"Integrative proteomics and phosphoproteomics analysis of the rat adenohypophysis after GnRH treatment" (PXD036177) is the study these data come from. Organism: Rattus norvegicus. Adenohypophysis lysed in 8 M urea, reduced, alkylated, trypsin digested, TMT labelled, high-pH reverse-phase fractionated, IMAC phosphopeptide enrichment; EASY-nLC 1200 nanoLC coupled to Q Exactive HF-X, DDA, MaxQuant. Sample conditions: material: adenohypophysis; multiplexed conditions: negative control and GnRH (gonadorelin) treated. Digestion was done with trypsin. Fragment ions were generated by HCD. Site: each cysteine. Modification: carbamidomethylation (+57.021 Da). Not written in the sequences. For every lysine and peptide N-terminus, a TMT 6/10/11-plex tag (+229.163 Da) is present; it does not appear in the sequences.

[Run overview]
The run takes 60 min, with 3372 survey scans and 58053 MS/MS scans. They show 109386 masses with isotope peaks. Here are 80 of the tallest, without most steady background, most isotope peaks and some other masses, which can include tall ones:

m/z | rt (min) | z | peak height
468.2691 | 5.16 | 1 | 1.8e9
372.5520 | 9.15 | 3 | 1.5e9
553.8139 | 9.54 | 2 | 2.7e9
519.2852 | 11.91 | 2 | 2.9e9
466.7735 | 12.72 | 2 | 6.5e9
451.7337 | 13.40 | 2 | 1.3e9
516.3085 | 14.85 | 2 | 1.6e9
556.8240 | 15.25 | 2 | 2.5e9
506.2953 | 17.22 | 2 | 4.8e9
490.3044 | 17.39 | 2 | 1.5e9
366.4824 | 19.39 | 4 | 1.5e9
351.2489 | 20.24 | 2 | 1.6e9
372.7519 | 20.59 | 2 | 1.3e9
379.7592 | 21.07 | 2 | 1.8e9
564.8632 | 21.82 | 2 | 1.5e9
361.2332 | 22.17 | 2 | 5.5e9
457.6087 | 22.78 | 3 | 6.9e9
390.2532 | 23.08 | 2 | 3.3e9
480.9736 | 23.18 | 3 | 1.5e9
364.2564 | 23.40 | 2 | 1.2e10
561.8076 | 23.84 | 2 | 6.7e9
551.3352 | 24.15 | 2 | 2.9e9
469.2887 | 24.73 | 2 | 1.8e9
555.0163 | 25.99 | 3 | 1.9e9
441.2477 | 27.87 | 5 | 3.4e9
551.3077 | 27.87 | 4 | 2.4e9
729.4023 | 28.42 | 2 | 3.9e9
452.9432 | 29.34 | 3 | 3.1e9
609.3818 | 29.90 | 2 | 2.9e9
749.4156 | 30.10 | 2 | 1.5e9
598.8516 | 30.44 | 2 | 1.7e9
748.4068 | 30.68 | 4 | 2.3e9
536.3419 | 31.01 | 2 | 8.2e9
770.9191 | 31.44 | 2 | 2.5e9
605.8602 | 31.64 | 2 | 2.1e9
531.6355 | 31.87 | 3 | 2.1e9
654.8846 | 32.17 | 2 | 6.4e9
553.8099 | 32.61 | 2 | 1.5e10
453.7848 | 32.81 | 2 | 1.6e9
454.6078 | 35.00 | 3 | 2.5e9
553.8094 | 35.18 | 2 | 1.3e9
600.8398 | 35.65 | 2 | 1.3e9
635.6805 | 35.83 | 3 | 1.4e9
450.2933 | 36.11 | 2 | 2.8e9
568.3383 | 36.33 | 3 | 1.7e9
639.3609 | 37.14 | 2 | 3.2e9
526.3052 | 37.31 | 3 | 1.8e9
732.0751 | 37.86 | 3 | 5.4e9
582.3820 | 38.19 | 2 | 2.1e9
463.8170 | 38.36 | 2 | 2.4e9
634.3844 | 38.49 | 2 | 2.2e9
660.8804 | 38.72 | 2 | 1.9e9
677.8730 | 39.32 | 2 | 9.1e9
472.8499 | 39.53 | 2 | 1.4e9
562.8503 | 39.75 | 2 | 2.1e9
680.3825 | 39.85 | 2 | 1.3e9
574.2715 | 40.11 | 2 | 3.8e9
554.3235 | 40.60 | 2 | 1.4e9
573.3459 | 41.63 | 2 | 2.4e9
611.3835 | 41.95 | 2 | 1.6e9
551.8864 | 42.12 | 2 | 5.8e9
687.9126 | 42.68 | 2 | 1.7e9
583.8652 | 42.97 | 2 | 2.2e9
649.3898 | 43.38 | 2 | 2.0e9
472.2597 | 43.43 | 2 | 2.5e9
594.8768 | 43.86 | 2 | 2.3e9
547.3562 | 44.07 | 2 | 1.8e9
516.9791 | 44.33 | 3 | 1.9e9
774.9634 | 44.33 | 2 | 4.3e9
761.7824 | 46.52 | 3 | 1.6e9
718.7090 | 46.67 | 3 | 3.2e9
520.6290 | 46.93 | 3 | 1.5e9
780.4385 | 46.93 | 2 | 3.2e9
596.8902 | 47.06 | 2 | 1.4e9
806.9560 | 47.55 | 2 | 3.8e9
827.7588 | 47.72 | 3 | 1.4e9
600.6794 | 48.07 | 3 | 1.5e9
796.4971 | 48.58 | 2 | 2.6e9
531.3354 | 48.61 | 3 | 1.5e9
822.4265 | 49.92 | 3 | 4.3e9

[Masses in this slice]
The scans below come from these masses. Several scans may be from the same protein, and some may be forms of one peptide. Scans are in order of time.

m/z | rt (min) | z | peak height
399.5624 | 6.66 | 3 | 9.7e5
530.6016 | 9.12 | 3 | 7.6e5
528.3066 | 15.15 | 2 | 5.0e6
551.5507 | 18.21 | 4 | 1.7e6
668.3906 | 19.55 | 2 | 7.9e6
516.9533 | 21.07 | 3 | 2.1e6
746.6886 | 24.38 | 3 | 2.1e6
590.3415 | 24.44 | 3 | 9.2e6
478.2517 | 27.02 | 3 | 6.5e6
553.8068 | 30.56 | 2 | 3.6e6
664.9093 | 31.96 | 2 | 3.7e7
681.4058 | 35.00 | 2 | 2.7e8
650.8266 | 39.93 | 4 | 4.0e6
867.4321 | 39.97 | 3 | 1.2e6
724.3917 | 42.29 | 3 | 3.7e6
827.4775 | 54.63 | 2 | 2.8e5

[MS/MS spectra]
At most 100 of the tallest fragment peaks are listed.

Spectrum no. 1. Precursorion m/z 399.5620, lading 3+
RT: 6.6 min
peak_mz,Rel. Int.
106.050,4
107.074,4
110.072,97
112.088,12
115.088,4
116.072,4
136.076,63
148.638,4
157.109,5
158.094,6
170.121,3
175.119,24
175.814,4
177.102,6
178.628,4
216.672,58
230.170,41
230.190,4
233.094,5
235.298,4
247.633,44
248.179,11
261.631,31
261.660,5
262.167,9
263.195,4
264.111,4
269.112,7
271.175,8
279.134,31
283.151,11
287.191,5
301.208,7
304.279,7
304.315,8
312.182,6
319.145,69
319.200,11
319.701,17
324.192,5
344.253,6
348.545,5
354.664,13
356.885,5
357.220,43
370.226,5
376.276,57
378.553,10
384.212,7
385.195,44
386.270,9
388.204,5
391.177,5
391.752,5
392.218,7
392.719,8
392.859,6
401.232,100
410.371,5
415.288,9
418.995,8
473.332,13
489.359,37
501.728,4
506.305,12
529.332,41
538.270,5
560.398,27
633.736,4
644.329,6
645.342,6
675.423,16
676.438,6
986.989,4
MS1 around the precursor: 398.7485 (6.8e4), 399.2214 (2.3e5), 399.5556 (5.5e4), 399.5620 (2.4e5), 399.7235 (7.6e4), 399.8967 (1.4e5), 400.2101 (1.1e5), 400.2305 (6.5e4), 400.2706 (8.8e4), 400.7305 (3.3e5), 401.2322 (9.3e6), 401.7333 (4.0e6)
Suggested sequence: not identified

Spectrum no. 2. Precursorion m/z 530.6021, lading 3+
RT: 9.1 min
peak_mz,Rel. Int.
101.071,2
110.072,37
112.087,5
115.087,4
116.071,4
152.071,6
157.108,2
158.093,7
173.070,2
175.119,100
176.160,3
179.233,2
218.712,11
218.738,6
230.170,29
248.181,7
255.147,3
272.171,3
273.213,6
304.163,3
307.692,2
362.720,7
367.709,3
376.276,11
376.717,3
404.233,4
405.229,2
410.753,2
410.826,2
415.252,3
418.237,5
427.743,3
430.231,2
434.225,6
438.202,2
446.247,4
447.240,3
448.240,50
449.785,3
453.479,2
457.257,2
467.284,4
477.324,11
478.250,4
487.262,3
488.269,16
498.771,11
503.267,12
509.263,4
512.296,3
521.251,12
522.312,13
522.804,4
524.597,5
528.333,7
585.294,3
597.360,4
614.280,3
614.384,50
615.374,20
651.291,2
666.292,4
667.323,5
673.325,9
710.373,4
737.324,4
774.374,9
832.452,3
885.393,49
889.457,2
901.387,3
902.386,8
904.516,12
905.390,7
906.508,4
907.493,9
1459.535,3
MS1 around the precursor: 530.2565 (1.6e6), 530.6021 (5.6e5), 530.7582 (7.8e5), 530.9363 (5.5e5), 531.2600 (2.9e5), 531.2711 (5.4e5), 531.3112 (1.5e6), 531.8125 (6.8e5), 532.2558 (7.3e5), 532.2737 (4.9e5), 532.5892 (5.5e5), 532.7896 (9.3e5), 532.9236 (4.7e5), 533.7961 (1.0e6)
Suggested sequence: QGLSHTADM(ox)QTR (0.98)
Source protein: Phospholipid-transporting ATPase (Atp8a2, A0A8I5ZQP3)
Fragment matches: y1 +R = 175.119 | y3 +QT = 404.233 | y5 +DM(ox) = 666.292 | y6 +A = 737.324 | b2 +QG = 415.252 | b3 +L = 528.333 | b4 +S = 615.374 | b5 2+ +H = 376.717 | y1-H2O = 157.108 | y1-NH3 = 158.093 | y4-CH4SO = 487.262 | y6-CH4SO = 673.325 | y7-CH4SO = 774.374 | b4-H2O = 597.360 | b5-H2O 2+ = 367.709 | b6-H2O 2+ = 418.237 | b7-H2O = 906.508 | b7-NH3 = 907.493 | precursor-H2O 3+ = 524.597 | imm. Q = 101.071 | imm. H = 110.072 | imm. R-NH3 = 112.087 | cleaved tag = 230.170

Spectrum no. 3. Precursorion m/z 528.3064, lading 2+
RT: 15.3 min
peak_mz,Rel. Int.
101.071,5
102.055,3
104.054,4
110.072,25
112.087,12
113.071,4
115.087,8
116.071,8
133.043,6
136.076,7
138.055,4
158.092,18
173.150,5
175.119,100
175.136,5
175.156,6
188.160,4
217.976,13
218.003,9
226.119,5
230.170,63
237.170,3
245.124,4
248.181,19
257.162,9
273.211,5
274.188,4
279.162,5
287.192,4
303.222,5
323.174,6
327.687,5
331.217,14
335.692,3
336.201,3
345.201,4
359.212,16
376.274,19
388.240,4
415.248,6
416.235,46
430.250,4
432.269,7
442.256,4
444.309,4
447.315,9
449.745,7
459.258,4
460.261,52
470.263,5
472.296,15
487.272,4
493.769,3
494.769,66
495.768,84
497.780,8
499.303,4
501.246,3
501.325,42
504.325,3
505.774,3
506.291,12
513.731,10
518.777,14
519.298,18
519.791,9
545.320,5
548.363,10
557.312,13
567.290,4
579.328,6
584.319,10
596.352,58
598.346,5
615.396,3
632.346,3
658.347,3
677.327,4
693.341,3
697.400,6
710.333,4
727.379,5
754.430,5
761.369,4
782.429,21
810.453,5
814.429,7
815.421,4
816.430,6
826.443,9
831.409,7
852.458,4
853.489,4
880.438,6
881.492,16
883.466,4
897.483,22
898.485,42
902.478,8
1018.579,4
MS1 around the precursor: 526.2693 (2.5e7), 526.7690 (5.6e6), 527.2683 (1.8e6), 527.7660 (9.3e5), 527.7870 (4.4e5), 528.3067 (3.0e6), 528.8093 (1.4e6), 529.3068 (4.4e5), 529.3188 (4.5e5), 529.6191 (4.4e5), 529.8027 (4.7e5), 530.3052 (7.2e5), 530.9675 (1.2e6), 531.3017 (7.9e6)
Suggested sequence: TEPPQVR (0.40)
Source protein: RCG23367 (Zmym5, A6KHA6), if the peptide is right
Fragment matches: y1 +R = 175.119 | y2 +V = 274.188 | y4 +PQ = 499.303 | y5 +P = 596.352 | b1 +T = 331.217 | b2 +E = 460.261 | b3 +P = 557.312 | b5 +PQ = 782.429 | b6 +V = 881.492 | y1-NH3 = 158.092 | y2-NH3 = 257.162 | y5-NH3 = 579.328 | b2-H2O = 442.256 | a1 = 303.222 | a2 = 432.269 | a5 = 754.430 | precursor-H2O 2+ = 519.298 | precursor-NH3 2+ = 519.791 | internal PPQ = 323.174 | imm. Q = 101.071 | imm. E = 102.055 | imm. R-NH3 = 112.087 | cleaved tag = 230.170

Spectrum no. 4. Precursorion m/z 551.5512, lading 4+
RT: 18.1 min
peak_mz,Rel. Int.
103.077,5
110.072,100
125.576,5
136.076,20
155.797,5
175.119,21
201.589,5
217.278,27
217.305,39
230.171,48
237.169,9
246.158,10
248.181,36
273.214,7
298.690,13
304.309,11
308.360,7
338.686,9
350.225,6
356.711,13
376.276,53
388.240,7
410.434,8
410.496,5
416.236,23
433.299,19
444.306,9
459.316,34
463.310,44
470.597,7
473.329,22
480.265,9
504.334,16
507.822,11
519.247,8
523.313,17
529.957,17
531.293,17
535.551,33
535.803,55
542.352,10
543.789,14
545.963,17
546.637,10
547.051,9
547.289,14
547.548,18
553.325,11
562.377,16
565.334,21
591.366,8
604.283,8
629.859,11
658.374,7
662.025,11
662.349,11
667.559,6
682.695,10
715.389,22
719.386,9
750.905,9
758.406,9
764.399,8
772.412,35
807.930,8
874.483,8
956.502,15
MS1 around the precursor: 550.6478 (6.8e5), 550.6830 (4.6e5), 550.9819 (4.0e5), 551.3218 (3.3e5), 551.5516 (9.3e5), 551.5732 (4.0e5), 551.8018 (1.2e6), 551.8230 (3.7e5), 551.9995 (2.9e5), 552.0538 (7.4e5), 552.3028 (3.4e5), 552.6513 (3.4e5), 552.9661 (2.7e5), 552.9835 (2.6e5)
Suggested sequence: ADQLKDEGNNHM(ox)K (0.99)
Source protein: Small glutamine-rich tetratricopeptide repeat-containing protein beta (Sgtb, Q80W98)
Fragment matches: y1 +K = 376.276 | y2 +M(ox) = 523.313 | b2 +AD = 416.236 | b5 2+ +QLK = 507.822 | b6 2+ +D = 565.334 | b7 2+ +E = 629.859 | b8 2+ +G = 658.374 | b9 2+ +N = 715.389 | b10 2+ +N = 772.412 | y2-CH4SO = 459.316 | a1 = 273.214 | a2 = 388.240 | precursor-CH4SO 4+ = 535.551 | precursor-H2O 4+ = 547.051 | precursor-NH3 4+ = 547.289 | imm. H = 110.072 | cleaved tag = 230.171 | precursor-CH4SO 4+ M+1 = 535.803

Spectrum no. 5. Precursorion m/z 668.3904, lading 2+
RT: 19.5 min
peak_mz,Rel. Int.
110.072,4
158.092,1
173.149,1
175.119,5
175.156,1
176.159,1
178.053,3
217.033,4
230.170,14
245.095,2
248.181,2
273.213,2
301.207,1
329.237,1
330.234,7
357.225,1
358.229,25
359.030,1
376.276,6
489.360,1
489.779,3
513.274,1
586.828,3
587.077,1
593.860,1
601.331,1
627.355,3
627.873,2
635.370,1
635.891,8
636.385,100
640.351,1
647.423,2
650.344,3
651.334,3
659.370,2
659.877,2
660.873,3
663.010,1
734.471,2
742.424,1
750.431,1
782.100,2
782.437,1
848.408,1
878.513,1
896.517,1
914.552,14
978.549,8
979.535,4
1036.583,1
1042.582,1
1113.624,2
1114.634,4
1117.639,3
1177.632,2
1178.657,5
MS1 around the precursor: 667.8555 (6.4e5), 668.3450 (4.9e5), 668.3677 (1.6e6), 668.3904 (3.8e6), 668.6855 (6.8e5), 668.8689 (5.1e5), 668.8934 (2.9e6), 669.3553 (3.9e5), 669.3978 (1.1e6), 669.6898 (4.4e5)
Suggested sequence: QPM(ox)SGTLK (0.99)
Source protein: Swi5-dependent recombination DNA repair protein 1 homolog (Sfr1, Q6TXG9)
Fragment matches: y1 +K = 376.276 | y2 +L = 489.360 | y4 +GT = 647.423 | y7 +PM(ox)S = 978.549 | y7 2+ = 489.779 | b1 +Q = 358.229 | y7-CH4SO = 914.552 | a1 = 330.234 | precursor-CH4SO 2+ = 636.385 | precursor-NH3 2+ = 659.877 | cleaved tag = 230.170

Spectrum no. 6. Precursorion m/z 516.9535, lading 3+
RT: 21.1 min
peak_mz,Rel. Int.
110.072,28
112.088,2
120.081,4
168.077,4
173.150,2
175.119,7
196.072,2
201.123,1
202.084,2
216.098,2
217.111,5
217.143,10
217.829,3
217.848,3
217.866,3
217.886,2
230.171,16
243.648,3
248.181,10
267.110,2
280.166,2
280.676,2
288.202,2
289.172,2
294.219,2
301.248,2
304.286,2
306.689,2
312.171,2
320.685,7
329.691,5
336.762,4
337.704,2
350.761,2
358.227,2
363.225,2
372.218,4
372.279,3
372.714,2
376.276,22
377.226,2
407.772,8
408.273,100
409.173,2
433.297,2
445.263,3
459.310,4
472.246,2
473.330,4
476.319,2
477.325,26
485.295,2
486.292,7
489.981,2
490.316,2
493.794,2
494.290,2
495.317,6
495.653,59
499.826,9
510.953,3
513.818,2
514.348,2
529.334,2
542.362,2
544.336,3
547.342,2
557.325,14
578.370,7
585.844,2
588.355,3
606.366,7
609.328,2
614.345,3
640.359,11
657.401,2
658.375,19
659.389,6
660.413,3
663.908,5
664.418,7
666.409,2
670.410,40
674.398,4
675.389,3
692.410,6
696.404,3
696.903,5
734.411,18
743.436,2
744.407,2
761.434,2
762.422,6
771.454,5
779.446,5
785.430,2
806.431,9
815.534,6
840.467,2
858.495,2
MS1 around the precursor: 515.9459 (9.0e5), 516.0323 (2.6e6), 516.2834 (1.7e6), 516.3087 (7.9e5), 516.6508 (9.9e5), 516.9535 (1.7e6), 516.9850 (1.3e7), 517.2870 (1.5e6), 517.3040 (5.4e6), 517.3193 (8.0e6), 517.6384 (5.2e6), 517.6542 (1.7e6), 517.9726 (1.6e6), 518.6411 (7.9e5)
Suggested sequence: SQVFDHETK (0.99)
Source protein: RNA binding motif protein 19 (Rbm19, A0ABK0LLW4)
Fragment matches: y1 +K = 376.276 | y2 +T = 477.325 | y3 +E = 606.366 | y4 +H = 743.436 | y4 2+ = 372.218 | b2 +SQ = 445.263 | b3 +V = 544.336 | b5 +FD = 806.431 | b6 2+ +H = 472.246 | y2-H2O = 459.310 | y3-H2O = 588.355 | precursor-H2O 3+ = 510.953 | imm. H = 110.072 | imm. F = 120.081 | cleaved tag = 230.171
Probably co-isolated: GAQATLSNTTK, charge 3, m/z 517.30; its peaks: b3 = 486.292 | b4 = 557.325 | y3 = 578.370 | b5 = 658.375 | y5 = 779.446 | b7 = 858.495

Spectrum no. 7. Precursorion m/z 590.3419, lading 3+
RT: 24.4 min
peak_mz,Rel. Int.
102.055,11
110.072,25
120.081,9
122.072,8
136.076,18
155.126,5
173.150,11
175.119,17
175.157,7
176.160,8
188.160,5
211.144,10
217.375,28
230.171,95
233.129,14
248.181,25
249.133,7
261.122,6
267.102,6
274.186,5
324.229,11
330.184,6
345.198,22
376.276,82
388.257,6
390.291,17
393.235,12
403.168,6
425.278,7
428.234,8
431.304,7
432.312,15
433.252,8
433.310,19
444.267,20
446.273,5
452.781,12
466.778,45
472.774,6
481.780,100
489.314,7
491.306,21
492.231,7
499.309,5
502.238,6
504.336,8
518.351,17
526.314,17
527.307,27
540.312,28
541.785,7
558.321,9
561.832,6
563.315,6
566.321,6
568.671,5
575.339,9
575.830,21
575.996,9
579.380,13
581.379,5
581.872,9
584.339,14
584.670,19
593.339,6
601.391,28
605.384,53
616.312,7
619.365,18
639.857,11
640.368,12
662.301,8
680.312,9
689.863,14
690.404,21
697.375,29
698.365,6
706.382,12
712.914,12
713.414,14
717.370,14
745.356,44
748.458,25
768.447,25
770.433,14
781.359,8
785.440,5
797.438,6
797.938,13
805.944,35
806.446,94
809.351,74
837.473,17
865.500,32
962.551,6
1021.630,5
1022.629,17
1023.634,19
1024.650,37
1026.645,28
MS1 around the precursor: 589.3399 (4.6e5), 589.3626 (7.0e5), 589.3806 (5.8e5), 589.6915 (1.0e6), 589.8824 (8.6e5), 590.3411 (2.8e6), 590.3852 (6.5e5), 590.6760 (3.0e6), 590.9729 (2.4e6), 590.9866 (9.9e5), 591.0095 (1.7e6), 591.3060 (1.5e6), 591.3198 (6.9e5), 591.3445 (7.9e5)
Suggested sequence: DKTEFAQDK (0.99)
Source protein: tRNA (adenine(58)-N(1))-methyltransferase non-catalytic subunit TRM6 (Trmt6, A6HQH3)
Fragment matches: y1 +K = 376.276 | y2 +D = 491.306 | y3 +Q = 619.365 | y4 +A = 690.404 | y5 +F = 837.473 | y8 2+ +KTE = 712.914 | b1 +D = 345.198 | b4 2+ +KTE = 466.778 | b5 2+ +F = 540.312 | b6 2+ +A = 575.830 | b7 2+ +Q = 639.857 | b8 2+ +D = 697.375 | precursor-H2O 3+ = 584.339 | precursor-NH3 3+ = 584.670 | imm. E = 102.055 | imm. F = 120.081 | cleaved tag = 230.171 | y8 2+ M+1 = 713.414

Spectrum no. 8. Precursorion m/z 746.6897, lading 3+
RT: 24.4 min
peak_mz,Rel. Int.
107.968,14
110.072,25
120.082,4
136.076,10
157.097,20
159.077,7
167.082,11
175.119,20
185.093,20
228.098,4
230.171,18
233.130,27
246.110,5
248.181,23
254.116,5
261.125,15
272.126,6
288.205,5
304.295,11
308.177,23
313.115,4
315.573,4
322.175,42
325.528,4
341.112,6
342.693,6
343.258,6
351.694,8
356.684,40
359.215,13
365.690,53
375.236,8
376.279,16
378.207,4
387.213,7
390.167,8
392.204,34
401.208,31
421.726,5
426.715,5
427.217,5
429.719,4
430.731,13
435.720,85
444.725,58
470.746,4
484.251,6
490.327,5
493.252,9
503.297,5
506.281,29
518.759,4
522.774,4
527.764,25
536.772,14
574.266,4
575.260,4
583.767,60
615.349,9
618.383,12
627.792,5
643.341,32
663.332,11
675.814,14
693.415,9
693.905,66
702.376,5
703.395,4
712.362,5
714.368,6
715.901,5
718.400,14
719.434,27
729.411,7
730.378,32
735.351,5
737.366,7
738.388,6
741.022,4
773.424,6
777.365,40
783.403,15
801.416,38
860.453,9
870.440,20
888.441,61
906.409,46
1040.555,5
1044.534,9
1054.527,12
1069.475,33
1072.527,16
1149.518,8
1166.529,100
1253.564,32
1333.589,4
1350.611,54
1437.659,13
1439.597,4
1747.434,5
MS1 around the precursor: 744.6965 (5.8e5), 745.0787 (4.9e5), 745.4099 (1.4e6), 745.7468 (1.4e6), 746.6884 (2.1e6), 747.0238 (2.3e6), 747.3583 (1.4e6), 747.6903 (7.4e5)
Suggested sequence: EFHSASPSPYENCQSLR (0.99)
Source protein: RCG23367 (Zmym5, A6KHA6)
Fragment matches: y1 +R = 175.119 | y2 +L = 288.205 | y3 +S = 375.236 | y4 +Q = 503.297 | y5 +C = 663.332 | y6 +N = 777.365 | y7 +E = 906.409 | y8 +Y = 1069.475 | y9 +P = 1166.529 | y9 2+ = 583.767 | y10 +S = 1253.564 | y11 +P = 1350.611 | y11 2+ = 675.814 | y12 +S = 1437.659 | b1 +E = 359.215 | b2 +F = 506.281 | b3 +H = 643.341 | b3 2+ = 322.175 | b4 +S = 730.378 | b4 2+ = 365.690 | b5 +A = 801.416 | b5 2+ = 401.208 | b6 +S = 888.441 | b6 2+ = 444.725 | b7 2+ +P = 493.252 | b8 +S = 1072.527 | b8 2+ = 536.772 | y9-NH3 = 1149.518 | y9-NH3 2+ = 575.260 | y11-NH3 = 1333.589 | b4-H2O = 712.362 | b4-H2O 2+ = 356.684 | b5-H2O = 783.403 | b5-H2O 2+ = 392.204 | b6-H2O = 870.440 | b6-H2O 2+ = 435.720 | b7-H2O 2+ = 484.251 | b8-H2O = 1054.527 | b8-H2O 2+ = 527.764 | a3 = 615.349 | a4 = 702.376 | a6 = 860.453 | a8 = 1044.534 | precursor-NH3 3+ = 741.022 | internal SP-CO = 157.097 | internal SA = 159.077 | internal SP-H2O = 167.082 | internal SP = 185.093 | internal SAS-H2O = 228.098 | internal PY-CO = 233.130 | internal SAS = 246.110 | internal SPS-H2O = 254.116 | internal PY = 261.125 | internal SPS = 272.126 | internal PYE = 390.167 | imm. H = 110.072 | imm. F = 120.082 | imm. Y = 136.076 | cleaved tag = 230.171

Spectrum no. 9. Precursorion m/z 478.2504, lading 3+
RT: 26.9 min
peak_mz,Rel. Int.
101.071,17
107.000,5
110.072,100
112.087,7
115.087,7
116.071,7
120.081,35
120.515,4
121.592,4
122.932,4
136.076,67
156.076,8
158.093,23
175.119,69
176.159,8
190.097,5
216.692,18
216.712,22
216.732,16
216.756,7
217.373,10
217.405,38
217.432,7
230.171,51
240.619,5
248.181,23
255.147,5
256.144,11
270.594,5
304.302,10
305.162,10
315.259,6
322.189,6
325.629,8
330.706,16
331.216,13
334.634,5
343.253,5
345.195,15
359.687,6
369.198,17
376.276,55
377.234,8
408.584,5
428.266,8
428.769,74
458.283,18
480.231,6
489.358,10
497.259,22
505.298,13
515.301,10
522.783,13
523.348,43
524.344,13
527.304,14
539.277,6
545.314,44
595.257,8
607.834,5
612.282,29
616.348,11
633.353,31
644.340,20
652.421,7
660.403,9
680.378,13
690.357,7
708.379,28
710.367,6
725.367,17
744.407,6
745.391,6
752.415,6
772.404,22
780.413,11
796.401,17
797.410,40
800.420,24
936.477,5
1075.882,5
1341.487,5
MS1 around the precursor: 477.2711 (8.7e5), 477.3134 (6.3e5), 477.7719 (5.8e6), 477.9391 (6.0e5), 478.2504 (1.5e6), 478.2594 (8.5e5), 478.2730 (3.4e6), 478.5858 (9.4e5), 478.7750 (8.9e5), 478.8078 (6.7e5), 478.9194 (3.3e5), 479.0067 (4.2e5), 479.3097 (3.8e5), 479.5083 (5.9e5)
Suggested sequence: DLSYLDQGHR (0.99)
Source protein: Rho GTPase-activating protein 35 (Arhgap35, P81128)
Fragment matches: y1 +R = 175.119 | y3 +GH = 369.198 | y4 +Q = 497.259 | y5 +D = 612.282 | y6 +L = 725.367 | b1 +D = 345.195 | b2 +L = 458.283 | b3 +S = 545.314 | b4 +Y = 708.379 | b6 +LD = 936.477 | y1-NH3 = 158.093 | y4-NH3 = 480.231 | y4-NH3 2+ = 240.619 | y5-NH3 = 595.257 | b3-H2O = 527.304 | b4-H2O = 690.357 | a4 = 680.378 | imm. Q = 101.071 | imm. H = 110.072 | imm. R-NH3 = 112.087 | imm. Y = 136.076 | cleaved tag = 230.171

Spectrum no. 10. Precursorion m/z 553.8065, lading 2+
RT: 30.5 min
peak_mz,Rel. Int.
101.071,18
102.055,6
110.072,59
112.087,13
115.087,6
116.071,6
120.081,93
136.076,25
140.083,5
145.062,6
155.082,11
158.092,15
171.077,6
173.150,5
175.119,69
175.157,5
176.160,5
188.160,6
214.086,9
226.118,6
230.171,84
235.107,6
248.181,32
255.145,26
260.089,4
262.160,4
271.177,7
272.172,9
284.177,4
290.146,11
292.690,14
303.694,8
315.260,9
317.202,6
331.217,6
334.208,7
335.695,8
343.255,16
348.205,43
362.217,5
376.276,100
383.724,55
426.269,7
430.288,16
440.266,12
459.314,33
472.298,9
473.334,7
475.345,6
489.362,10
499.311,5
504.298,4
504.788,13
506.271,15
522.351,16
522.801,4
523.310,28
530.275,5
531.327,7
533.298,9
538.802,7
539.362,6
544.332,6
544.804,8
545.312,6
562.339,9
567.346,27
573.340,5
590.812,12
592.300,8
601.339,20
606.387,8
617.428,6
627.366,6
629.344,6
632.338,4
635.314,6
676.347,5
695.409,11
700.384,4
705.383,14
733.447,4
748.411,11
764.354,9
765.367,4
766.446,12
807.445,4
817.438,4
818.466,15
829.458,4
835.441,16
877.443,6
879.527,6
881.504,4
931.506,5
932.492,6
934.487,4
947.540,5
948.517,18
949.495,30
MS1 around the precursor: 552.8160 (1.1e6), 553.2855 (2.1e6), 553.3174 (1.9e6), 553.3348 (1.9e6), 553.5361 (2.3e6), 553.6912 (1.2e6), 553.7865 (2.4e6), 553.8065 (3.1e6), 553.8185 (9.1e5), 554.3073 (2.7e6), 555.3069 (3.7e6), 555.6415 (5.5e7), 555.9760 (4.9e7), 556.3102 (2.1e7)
Suggested sequence: IEEFSPR (0.50) / LEEFSPR (0.50)
Source protein: Transcription factor 20 (Tcf20, A0A8I5YBI4)
Fragment matches (first sequence): y1 +R = 175.119 | y2 +P = 272.172 | y4 +FS = 506.271 | y5 +E = 635.314 | y6 +E = 764.354 | b1 +I = 343.255 | b2 +E = 472.298 | b3 +E = 601.339 | b4 +F = 748.411 | b5 +S = 835.441 | b6 +P = 932.492 | y1-NH3 = 158.092 | y2-NH3 = 255.145 | b5-H2O = 817.438 | a1 = 315.260 | a3 = 573.340 | a5 = 807.445 | precursor-H2O 2+ = 544.804 | imm. E = 102.055 | imm. R-NH3 = 112.087 | imm. F = 120.081 | cleaved tag = 230.171

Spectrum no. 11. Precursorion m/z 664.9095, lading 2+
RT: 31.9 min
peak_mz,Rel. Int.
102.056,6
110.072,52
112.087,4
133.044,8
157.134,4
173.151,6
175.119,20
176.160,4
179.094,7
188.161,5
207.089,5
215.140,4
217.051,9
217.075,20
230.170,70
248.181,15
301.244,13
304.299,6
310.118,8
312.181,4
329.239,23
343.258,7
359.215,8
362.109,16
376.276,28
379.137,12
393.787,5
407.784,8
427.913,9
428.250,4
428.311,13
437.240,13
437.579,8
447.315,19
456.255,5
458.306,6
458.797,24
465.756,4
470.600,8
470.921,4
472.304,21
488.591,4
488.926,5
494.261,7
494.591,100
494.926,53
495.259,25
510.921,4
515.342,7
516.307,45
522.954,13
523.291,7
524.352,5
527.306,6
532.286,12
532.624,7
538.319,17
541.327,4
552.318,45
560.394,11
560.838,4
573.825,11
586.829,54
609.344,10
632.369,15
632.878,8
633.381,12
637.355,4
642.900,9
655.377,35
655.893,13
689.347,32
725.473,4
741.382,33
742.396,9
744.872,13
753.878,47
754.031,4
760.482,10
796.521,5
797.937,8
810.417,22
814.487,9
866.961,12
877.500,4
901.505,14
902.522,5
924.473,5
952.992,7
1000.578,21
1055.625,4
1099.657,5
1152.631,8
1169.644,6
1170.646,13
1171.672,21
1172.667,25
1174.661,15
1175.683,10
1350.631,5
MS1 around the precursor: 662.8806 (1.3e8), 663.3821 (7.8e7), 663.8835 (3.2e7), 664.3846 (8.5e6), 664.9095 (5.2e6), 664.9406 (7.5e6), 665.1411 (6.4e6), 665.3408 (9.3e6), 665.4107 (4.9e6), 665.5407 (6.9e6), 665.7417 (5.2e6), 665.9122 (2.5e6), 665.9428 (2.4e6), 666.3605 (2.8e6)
Suggested sequence: VVSPIATTGVR (0.90)
Source protein: Regulated endocrine-specific protein 18 (Resp18, P47940)
Fragment matches: y1 +R = 175.119 | y7 2+ = 359.215 | y8 +P = 814.487 | y9 +S = 901.505 | y10 +V = 1000.578 | b1 +V = 329.239 | b2 +V = 428.311 | b3 +S = 515.342 | b5 +PI = 725.473 | b6 +A = 796.521 | b9 +TTG = 1055.625 | a1 = 301.244 | precursor-H2O 2+ = 655.893 | imm. R-NH3 = 112.087 | cleaved tag = 230.170

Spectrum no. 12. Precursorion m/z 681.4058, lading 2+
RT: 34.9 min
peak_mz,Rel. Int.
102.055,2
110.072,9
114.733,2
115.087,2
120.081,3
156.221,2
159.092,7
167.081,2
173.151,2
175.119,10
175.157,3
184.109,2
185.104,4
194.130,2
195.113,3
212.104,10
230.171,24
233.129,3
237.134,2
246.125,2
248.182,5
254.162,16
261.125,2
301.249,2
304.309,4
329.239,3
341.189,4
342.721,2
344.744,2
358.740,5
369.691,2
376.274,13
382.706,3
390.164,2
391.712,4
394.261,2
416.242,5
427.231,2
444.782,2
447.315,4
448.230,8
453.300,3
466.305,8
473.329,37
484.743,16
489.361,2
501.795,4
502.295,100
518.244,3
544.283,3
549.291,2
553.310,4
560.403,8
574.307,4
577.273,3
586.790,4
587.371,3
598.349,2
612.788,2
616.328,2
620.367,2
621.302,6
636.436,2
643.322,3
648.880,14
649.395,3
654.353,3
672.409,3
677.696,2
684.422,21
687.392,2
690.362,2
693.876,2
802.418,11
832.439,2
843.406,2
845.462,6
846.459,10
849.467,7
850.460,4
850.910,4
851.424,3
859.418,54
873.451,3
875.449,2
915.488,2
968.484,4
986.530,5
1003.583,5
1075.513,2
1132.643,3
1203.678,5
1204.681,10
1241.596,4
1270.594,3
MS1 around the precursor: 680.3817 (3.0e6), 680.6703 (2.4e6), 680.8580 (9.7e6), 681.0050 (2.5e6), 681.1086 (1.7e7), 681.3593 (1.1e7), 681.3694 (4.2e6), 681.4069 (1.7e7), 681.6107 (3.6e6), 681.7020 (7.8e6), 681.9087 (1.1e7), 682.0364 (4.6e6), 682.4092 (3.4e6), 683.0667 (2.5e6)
Suggested sequence: GESALDLAK (0.90)
Source protein: Palmitoyltransferase ZDHHC17 (Zdhhc17, E9PTT0)
Fragment matches: y1 +K = 376.274 | y2 +A = 447.315 | y3 +L = 560.403 | b2 +GE = 416.242 | b4 +SA = 574.307 | b5 +L = 687.392 | b6 +D = 802.418 | b7 +L = 915.488 | b8 +A = 986.530 | precursor-H2O 2+ = 672.409 | imm. E = 102.055 | cleaved tag = 230.171

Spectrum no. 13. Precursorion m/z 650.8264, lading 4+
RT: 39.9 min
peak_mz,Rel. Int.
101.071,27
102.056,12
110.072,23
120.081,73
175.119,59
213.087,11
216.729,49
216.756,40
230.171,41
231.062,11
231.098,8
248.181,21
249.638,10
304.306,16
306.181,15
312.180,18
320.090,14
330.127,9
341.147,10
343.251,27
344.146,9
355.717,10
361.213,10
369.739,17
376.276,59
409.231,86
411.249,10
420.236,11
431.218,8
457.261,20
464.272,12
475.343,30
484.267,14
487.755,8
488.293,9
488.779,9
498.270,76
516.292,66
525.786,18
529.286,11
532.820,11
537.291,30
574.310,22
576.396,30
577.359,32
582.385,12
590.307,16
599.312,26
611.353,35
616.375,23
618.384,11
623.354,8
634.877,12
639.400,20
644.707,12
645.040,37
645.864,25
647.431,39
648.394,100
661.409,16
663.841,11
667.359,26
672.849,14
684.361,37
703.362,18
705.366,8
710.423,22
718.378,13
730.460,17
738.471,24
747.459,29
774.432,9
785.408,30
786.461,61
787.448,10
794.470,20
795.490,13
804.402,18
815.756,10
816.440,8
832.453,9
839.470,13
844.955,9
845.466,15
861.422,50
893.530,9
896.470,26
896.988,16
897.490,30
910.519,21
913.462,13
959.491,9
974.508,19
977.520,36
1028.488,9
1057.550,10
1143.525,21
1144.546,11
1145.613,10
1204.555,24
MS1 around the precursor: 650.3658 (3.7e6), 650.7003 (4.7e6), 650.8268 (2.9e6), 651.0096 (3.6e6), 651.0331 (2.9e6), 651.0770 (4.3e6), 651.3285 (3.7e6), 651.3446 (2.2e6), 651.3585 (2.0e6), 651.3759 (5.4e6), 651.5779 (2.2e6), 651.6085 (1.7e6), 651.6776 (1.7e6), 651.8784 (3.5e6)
Suggested sequence: MHIVEQTEFIDDQTFQPHR (0.99)
Source protein: Rho GTPase-activating protein 35 (Arhgap35, P81128)
Fragment matches: y1 +R = 175.119 | y2 +H = 312.180 | y3 +P = 409.231 | y4 +Q = 537.291 | y5 +F = 684.361 | y6 +T = 785.408 | y7 +Q = 913.462 | y8 +D = 1028.488 | y9 +D = 1143.525 | b1 +M = 361.213 | b2 +H = 498.270 | b2 2+ = 249.638 | b3 +I = 611.353 | b3 2+ = 306.181 | b4 +V = 710.423 | b4 2+ = 355.717 | b5 +E = 839.470 | b5 2+ = 420.236 | b6 2+ +Q = 484.267 | b8 2+ +TE = 599.312 | b9 2+ +F = 672.849 | b7-H2O 2+ = 525.786 | b8-H2O 2+ = 590.307 | b9-H2O 2+ = 663.841 | internal IDD = 344.146 | imm. Q = 101.071 | imm. E = 102.056 | imm. H = 110.072 | imm. F = 120.081 | cleaved tag = 230.171

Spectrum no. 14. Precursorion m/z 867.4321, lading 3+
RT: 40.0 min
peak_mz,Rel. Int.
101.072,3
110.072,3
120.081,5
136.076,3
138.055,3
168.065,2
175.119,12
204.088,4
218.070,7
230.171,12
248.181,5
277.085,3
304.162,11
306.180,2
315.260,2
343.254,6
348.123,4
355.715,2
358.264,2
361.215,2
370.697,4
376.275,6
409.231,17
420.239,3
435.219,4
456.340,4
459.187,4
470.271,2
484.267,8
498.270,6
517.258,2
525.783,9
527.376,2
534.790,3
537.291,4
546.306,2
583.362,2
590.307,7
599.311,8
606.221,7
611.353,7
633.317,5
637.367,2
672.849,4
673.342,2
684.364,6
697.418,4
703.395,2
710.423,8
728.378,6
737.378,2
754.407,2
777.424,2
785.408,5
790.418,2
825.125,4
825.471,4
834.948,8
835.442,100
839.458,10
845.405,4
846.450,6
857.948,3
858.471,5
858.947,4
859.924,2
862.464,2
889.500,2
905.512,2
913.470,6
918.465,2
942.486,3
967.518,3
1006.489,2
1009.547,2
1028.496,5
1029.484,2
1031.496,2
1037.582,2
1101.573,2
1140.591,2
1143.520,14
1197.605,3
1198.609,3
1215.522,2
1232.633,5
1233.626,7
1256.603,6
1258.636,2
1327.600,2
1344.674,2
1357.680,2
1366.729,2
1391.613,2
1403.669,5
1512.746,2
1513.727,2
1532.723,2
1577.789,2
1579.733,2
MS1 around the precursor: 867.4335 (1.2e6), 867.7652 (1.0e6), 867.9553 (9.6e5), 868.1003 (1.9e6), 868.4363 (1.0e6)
Same neutral mass as scan 13, in a different charge state and at about the same time. Shared peaks include that scan's y1, y3, y4, y5, y6, y7, y8 and y9.
Suggested sequence: MHIVEQTEFIDDQTFQPHR (0.99)
Source protein: Rho GTPase-activating protein 35 (Arhgap35, P81128)
Fragment matches: y1 +R = 175.119 | y3 +PH = 409.231 | y4 +Q = 537.291 | y5 +F = 684.364 | y6 +T = 785.408 | y7 +Q = 913.470 | y8 +D = 1028.496 | y9 +D = 1143.520 | y10 +I = 1256.603 | y11 +F = 1403.669 | y12 +E = 1532.723 | b1 +M = 361.215 | b2 +H = 498.270 | b3 +I = 611.353 | b3 2+ = 306.180 | b4 +V = 710.423 | b4 2+ = 355.715 | b5 +E = 839.458 | b5 2+ = 420.239 | b6 +Q = 967.518 | b6 2+ = 484.267 | b7 2+ +T = 534.790 | b8 +E = 1197.605 | b8 2+ = 599.311 | b9 +F = 1344.674 | b9 2+ = 672.849 | b7-H2O 2+ = 525.783 | b8-H2O 2+ = 590.307 | a2 = 470.271 | a3 = 583.362 | imm. Q = 101.072 | imm. H = 110.072 | imm. F = 120.081 | cleaved tag = 230.171 | b8 M+1 = 1198.609

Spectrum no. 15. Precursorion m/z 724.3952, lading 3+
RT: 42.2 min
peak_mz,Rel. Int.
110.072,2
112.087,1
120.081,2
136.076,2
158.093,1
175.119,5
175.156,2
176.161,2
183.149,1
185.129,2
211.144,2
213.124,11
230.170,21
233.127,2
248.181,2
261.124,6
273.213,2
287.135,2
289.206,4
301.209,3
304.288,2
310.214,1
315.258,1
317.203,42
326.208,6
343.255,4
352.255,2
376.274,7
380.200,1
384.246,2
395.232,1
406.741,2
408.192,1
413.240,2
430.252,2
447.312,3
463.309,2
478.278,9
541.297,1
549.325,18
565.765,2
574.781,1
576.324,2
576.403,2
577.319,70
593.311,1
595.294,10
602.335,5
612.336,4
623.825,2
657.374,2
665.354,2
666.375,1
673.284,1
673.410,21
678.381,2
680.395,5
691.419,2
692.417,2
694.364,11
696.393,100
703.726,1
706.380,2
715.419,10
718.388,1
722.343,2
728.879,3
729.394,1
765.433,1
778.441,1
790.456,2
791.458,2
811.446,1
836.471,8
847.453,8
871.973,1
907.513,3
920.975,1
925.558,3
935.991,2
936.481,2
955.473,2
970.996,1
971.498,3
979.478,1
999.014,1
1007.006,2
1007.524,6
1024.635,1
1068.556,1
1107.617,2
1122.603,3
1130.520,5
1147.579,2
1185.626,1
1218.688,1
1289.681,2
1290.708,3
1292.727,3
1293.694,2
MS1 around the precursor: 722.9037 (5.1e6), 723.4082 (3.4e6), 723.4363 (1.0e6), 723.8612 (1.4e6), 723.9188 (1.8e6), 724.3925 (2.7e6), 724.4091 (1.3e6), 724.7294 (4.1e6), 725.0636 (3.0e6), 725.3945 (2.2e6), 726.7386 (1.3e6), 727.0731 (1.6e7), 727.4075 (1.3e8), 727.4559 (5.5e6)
Suggested sequence: AEATIPLVPGRDEDFVGR (0.90)
Source protein: NEDD4 family-interacting protein 1 (Ndfip1, Q5U2S1)
Fragment matches: y1 +R = 175.119 | y4 +FVG = 478.278 | y5 +D = 593.311 | y6 +E = 722.343 | y13 2+ = 728.879 | y17 2+ = 935.991 | b1 +A = 301.209 | b2 +E = 430.252 | b4 +AT = 602.335 | b5 +I = 715.419 | b7 +PL = 925.558 | b8 +V = 1024.635 | b14 2+ = 847.453 | b15 2+ +F = 920.975 | b17 2+ +VG = 999.014 | y1-NH3 = 158.093 | y10-NH3 = 1130.520 | y10-NH3 2+ = 565.765 | a1 = 273.213 | precursor-H2O 3+ = 718.388 | imm. R-NH3 = 112.087 | imm. F = 120.081 | cleaved tag = 230.170

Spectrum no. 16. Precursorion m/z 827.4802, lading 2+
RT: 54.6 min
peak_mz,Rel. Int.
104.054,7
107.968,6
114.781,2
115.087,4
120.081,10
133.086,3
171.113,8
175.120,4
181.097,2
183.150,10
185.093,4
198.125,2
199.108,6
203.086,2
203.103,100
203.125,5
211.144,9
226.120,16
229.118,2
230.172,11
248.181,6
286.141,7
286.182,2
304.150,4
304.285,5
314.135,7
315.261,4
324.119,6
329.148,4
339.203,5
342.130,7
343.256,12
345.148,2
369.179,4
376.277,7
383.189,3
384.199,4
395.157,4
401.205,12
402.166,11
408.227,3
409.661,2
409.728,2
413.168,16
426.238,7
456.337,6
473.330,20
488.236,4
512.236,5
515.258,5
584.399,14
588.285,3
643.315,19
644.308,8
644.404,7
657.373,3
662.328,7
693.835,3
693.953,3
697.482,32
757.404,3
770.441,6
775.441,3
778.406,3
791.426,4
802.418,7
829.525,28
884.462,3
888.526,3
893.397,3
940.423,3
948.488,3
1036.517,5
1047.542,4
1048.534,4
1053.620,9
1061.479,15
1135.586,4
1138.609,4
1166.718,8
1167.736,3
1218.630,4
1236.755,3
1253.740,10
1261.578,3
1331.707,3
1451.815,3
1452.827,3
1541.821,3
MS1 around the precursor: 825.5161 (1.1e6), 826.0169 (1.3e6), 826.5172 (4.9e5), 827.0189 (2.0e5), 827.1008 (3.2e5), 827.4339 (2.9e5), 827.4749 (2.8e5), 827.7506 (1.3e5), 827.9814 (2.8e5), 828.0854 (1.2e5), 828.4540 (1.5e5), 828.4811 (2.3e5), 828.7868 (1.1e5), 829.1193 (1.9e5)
Suggested sequence: ILQLMPQLSPTPS (0.99)
Source protein: Transcription factor 20 (Tcf20, A0A8I5YBI4)
Fragment matches: y2 +PS = 203.103 | y3 +T = 304.150 | y4 +P = 401.205 | y5 +S = 488.236 | b1 +I = 343.256 | b2 +L = 456.337 | b3 +Q = 584.399 | b4 +L = 697.482 | b7 +MPQ = 1053.620 | b8 +L = 1166.718 | b9 +S = 1253.740 | y2-H2O = 185.093 | y3-H2O = 286.141 | y4-H2O = 383.189 | a1 = 315.261 | internal PQL = 339.203 | internal PQLS = 426.238 | imm. M = 104.054 | cleaved tag = 230.172

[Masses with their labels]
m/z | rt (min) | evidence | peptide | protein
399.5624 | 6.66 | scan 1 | unlabelled | -
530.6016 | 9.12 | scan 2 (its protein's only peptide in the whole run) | QGLSHTADM(ox)QTR | Atp8a2 (rests on one peptide)
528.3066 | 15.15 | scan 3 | TEPPQVR (only a guess) | Zmym5, if the peptide is right
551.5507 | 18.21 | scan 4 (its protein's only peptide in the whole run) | ADQLKDEGNNHM(ox)K | Sgtb (rests on one peptide)
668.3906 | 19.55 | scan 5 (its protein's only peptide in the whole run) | QPM(ox)SGTLK | Sfr1 (rests on one peptide)
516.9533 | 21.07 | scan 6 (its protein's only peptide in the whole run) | SQVFDHETK | Rbm19 (rests on one peptide)
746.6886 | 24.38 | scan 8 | EFHSASPSPYENCQSLR | Zmym5
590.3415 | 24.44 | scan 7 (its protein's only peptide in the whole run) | DKTEFAQDK | Trmt6 (rests on one peptide)
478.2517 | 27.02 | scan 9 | DLSYLDQGHR | Arhgap35
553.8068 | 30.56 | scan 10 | IEEFSPR (I or L uncertain) | Tcf20
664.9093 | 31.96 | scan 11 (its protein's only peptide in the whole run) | VVSPIATTGVR | Resp18 (rests on one peptide)
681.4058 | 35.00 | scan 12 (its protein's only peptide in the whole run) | GESALDLAK | Zdhhc17 (rests on one peptide)
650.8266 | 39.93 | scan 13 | MHIVEQTEFIDDQTFQPHR | Arhgap35
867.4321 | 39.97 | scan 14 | MHIVEQTEFIDDQTFQPHR | Arhgap35
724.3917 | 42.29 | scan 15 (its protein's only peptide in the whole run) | AEATIPLVPGRDEDFVGR | Ndfip1 (rests on one peptide)
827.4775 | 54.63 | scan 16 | ILQLMPQLSPTPS | Tcf20

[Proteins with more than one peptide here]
- Scans 9, 13 and 14: 2 peptides of Rho GTPase-activating protein 35 (Arhgap35, P81128). These scans cover residues 91-109 and 1055-1064 of its 1499 residues.
- Scans 10 and 16: 2 peptides of Transcription factor 20 (Tcf20, A0A8I5YBI4). These scans cover residues 27-33 and 443-455 of its 1992 residues.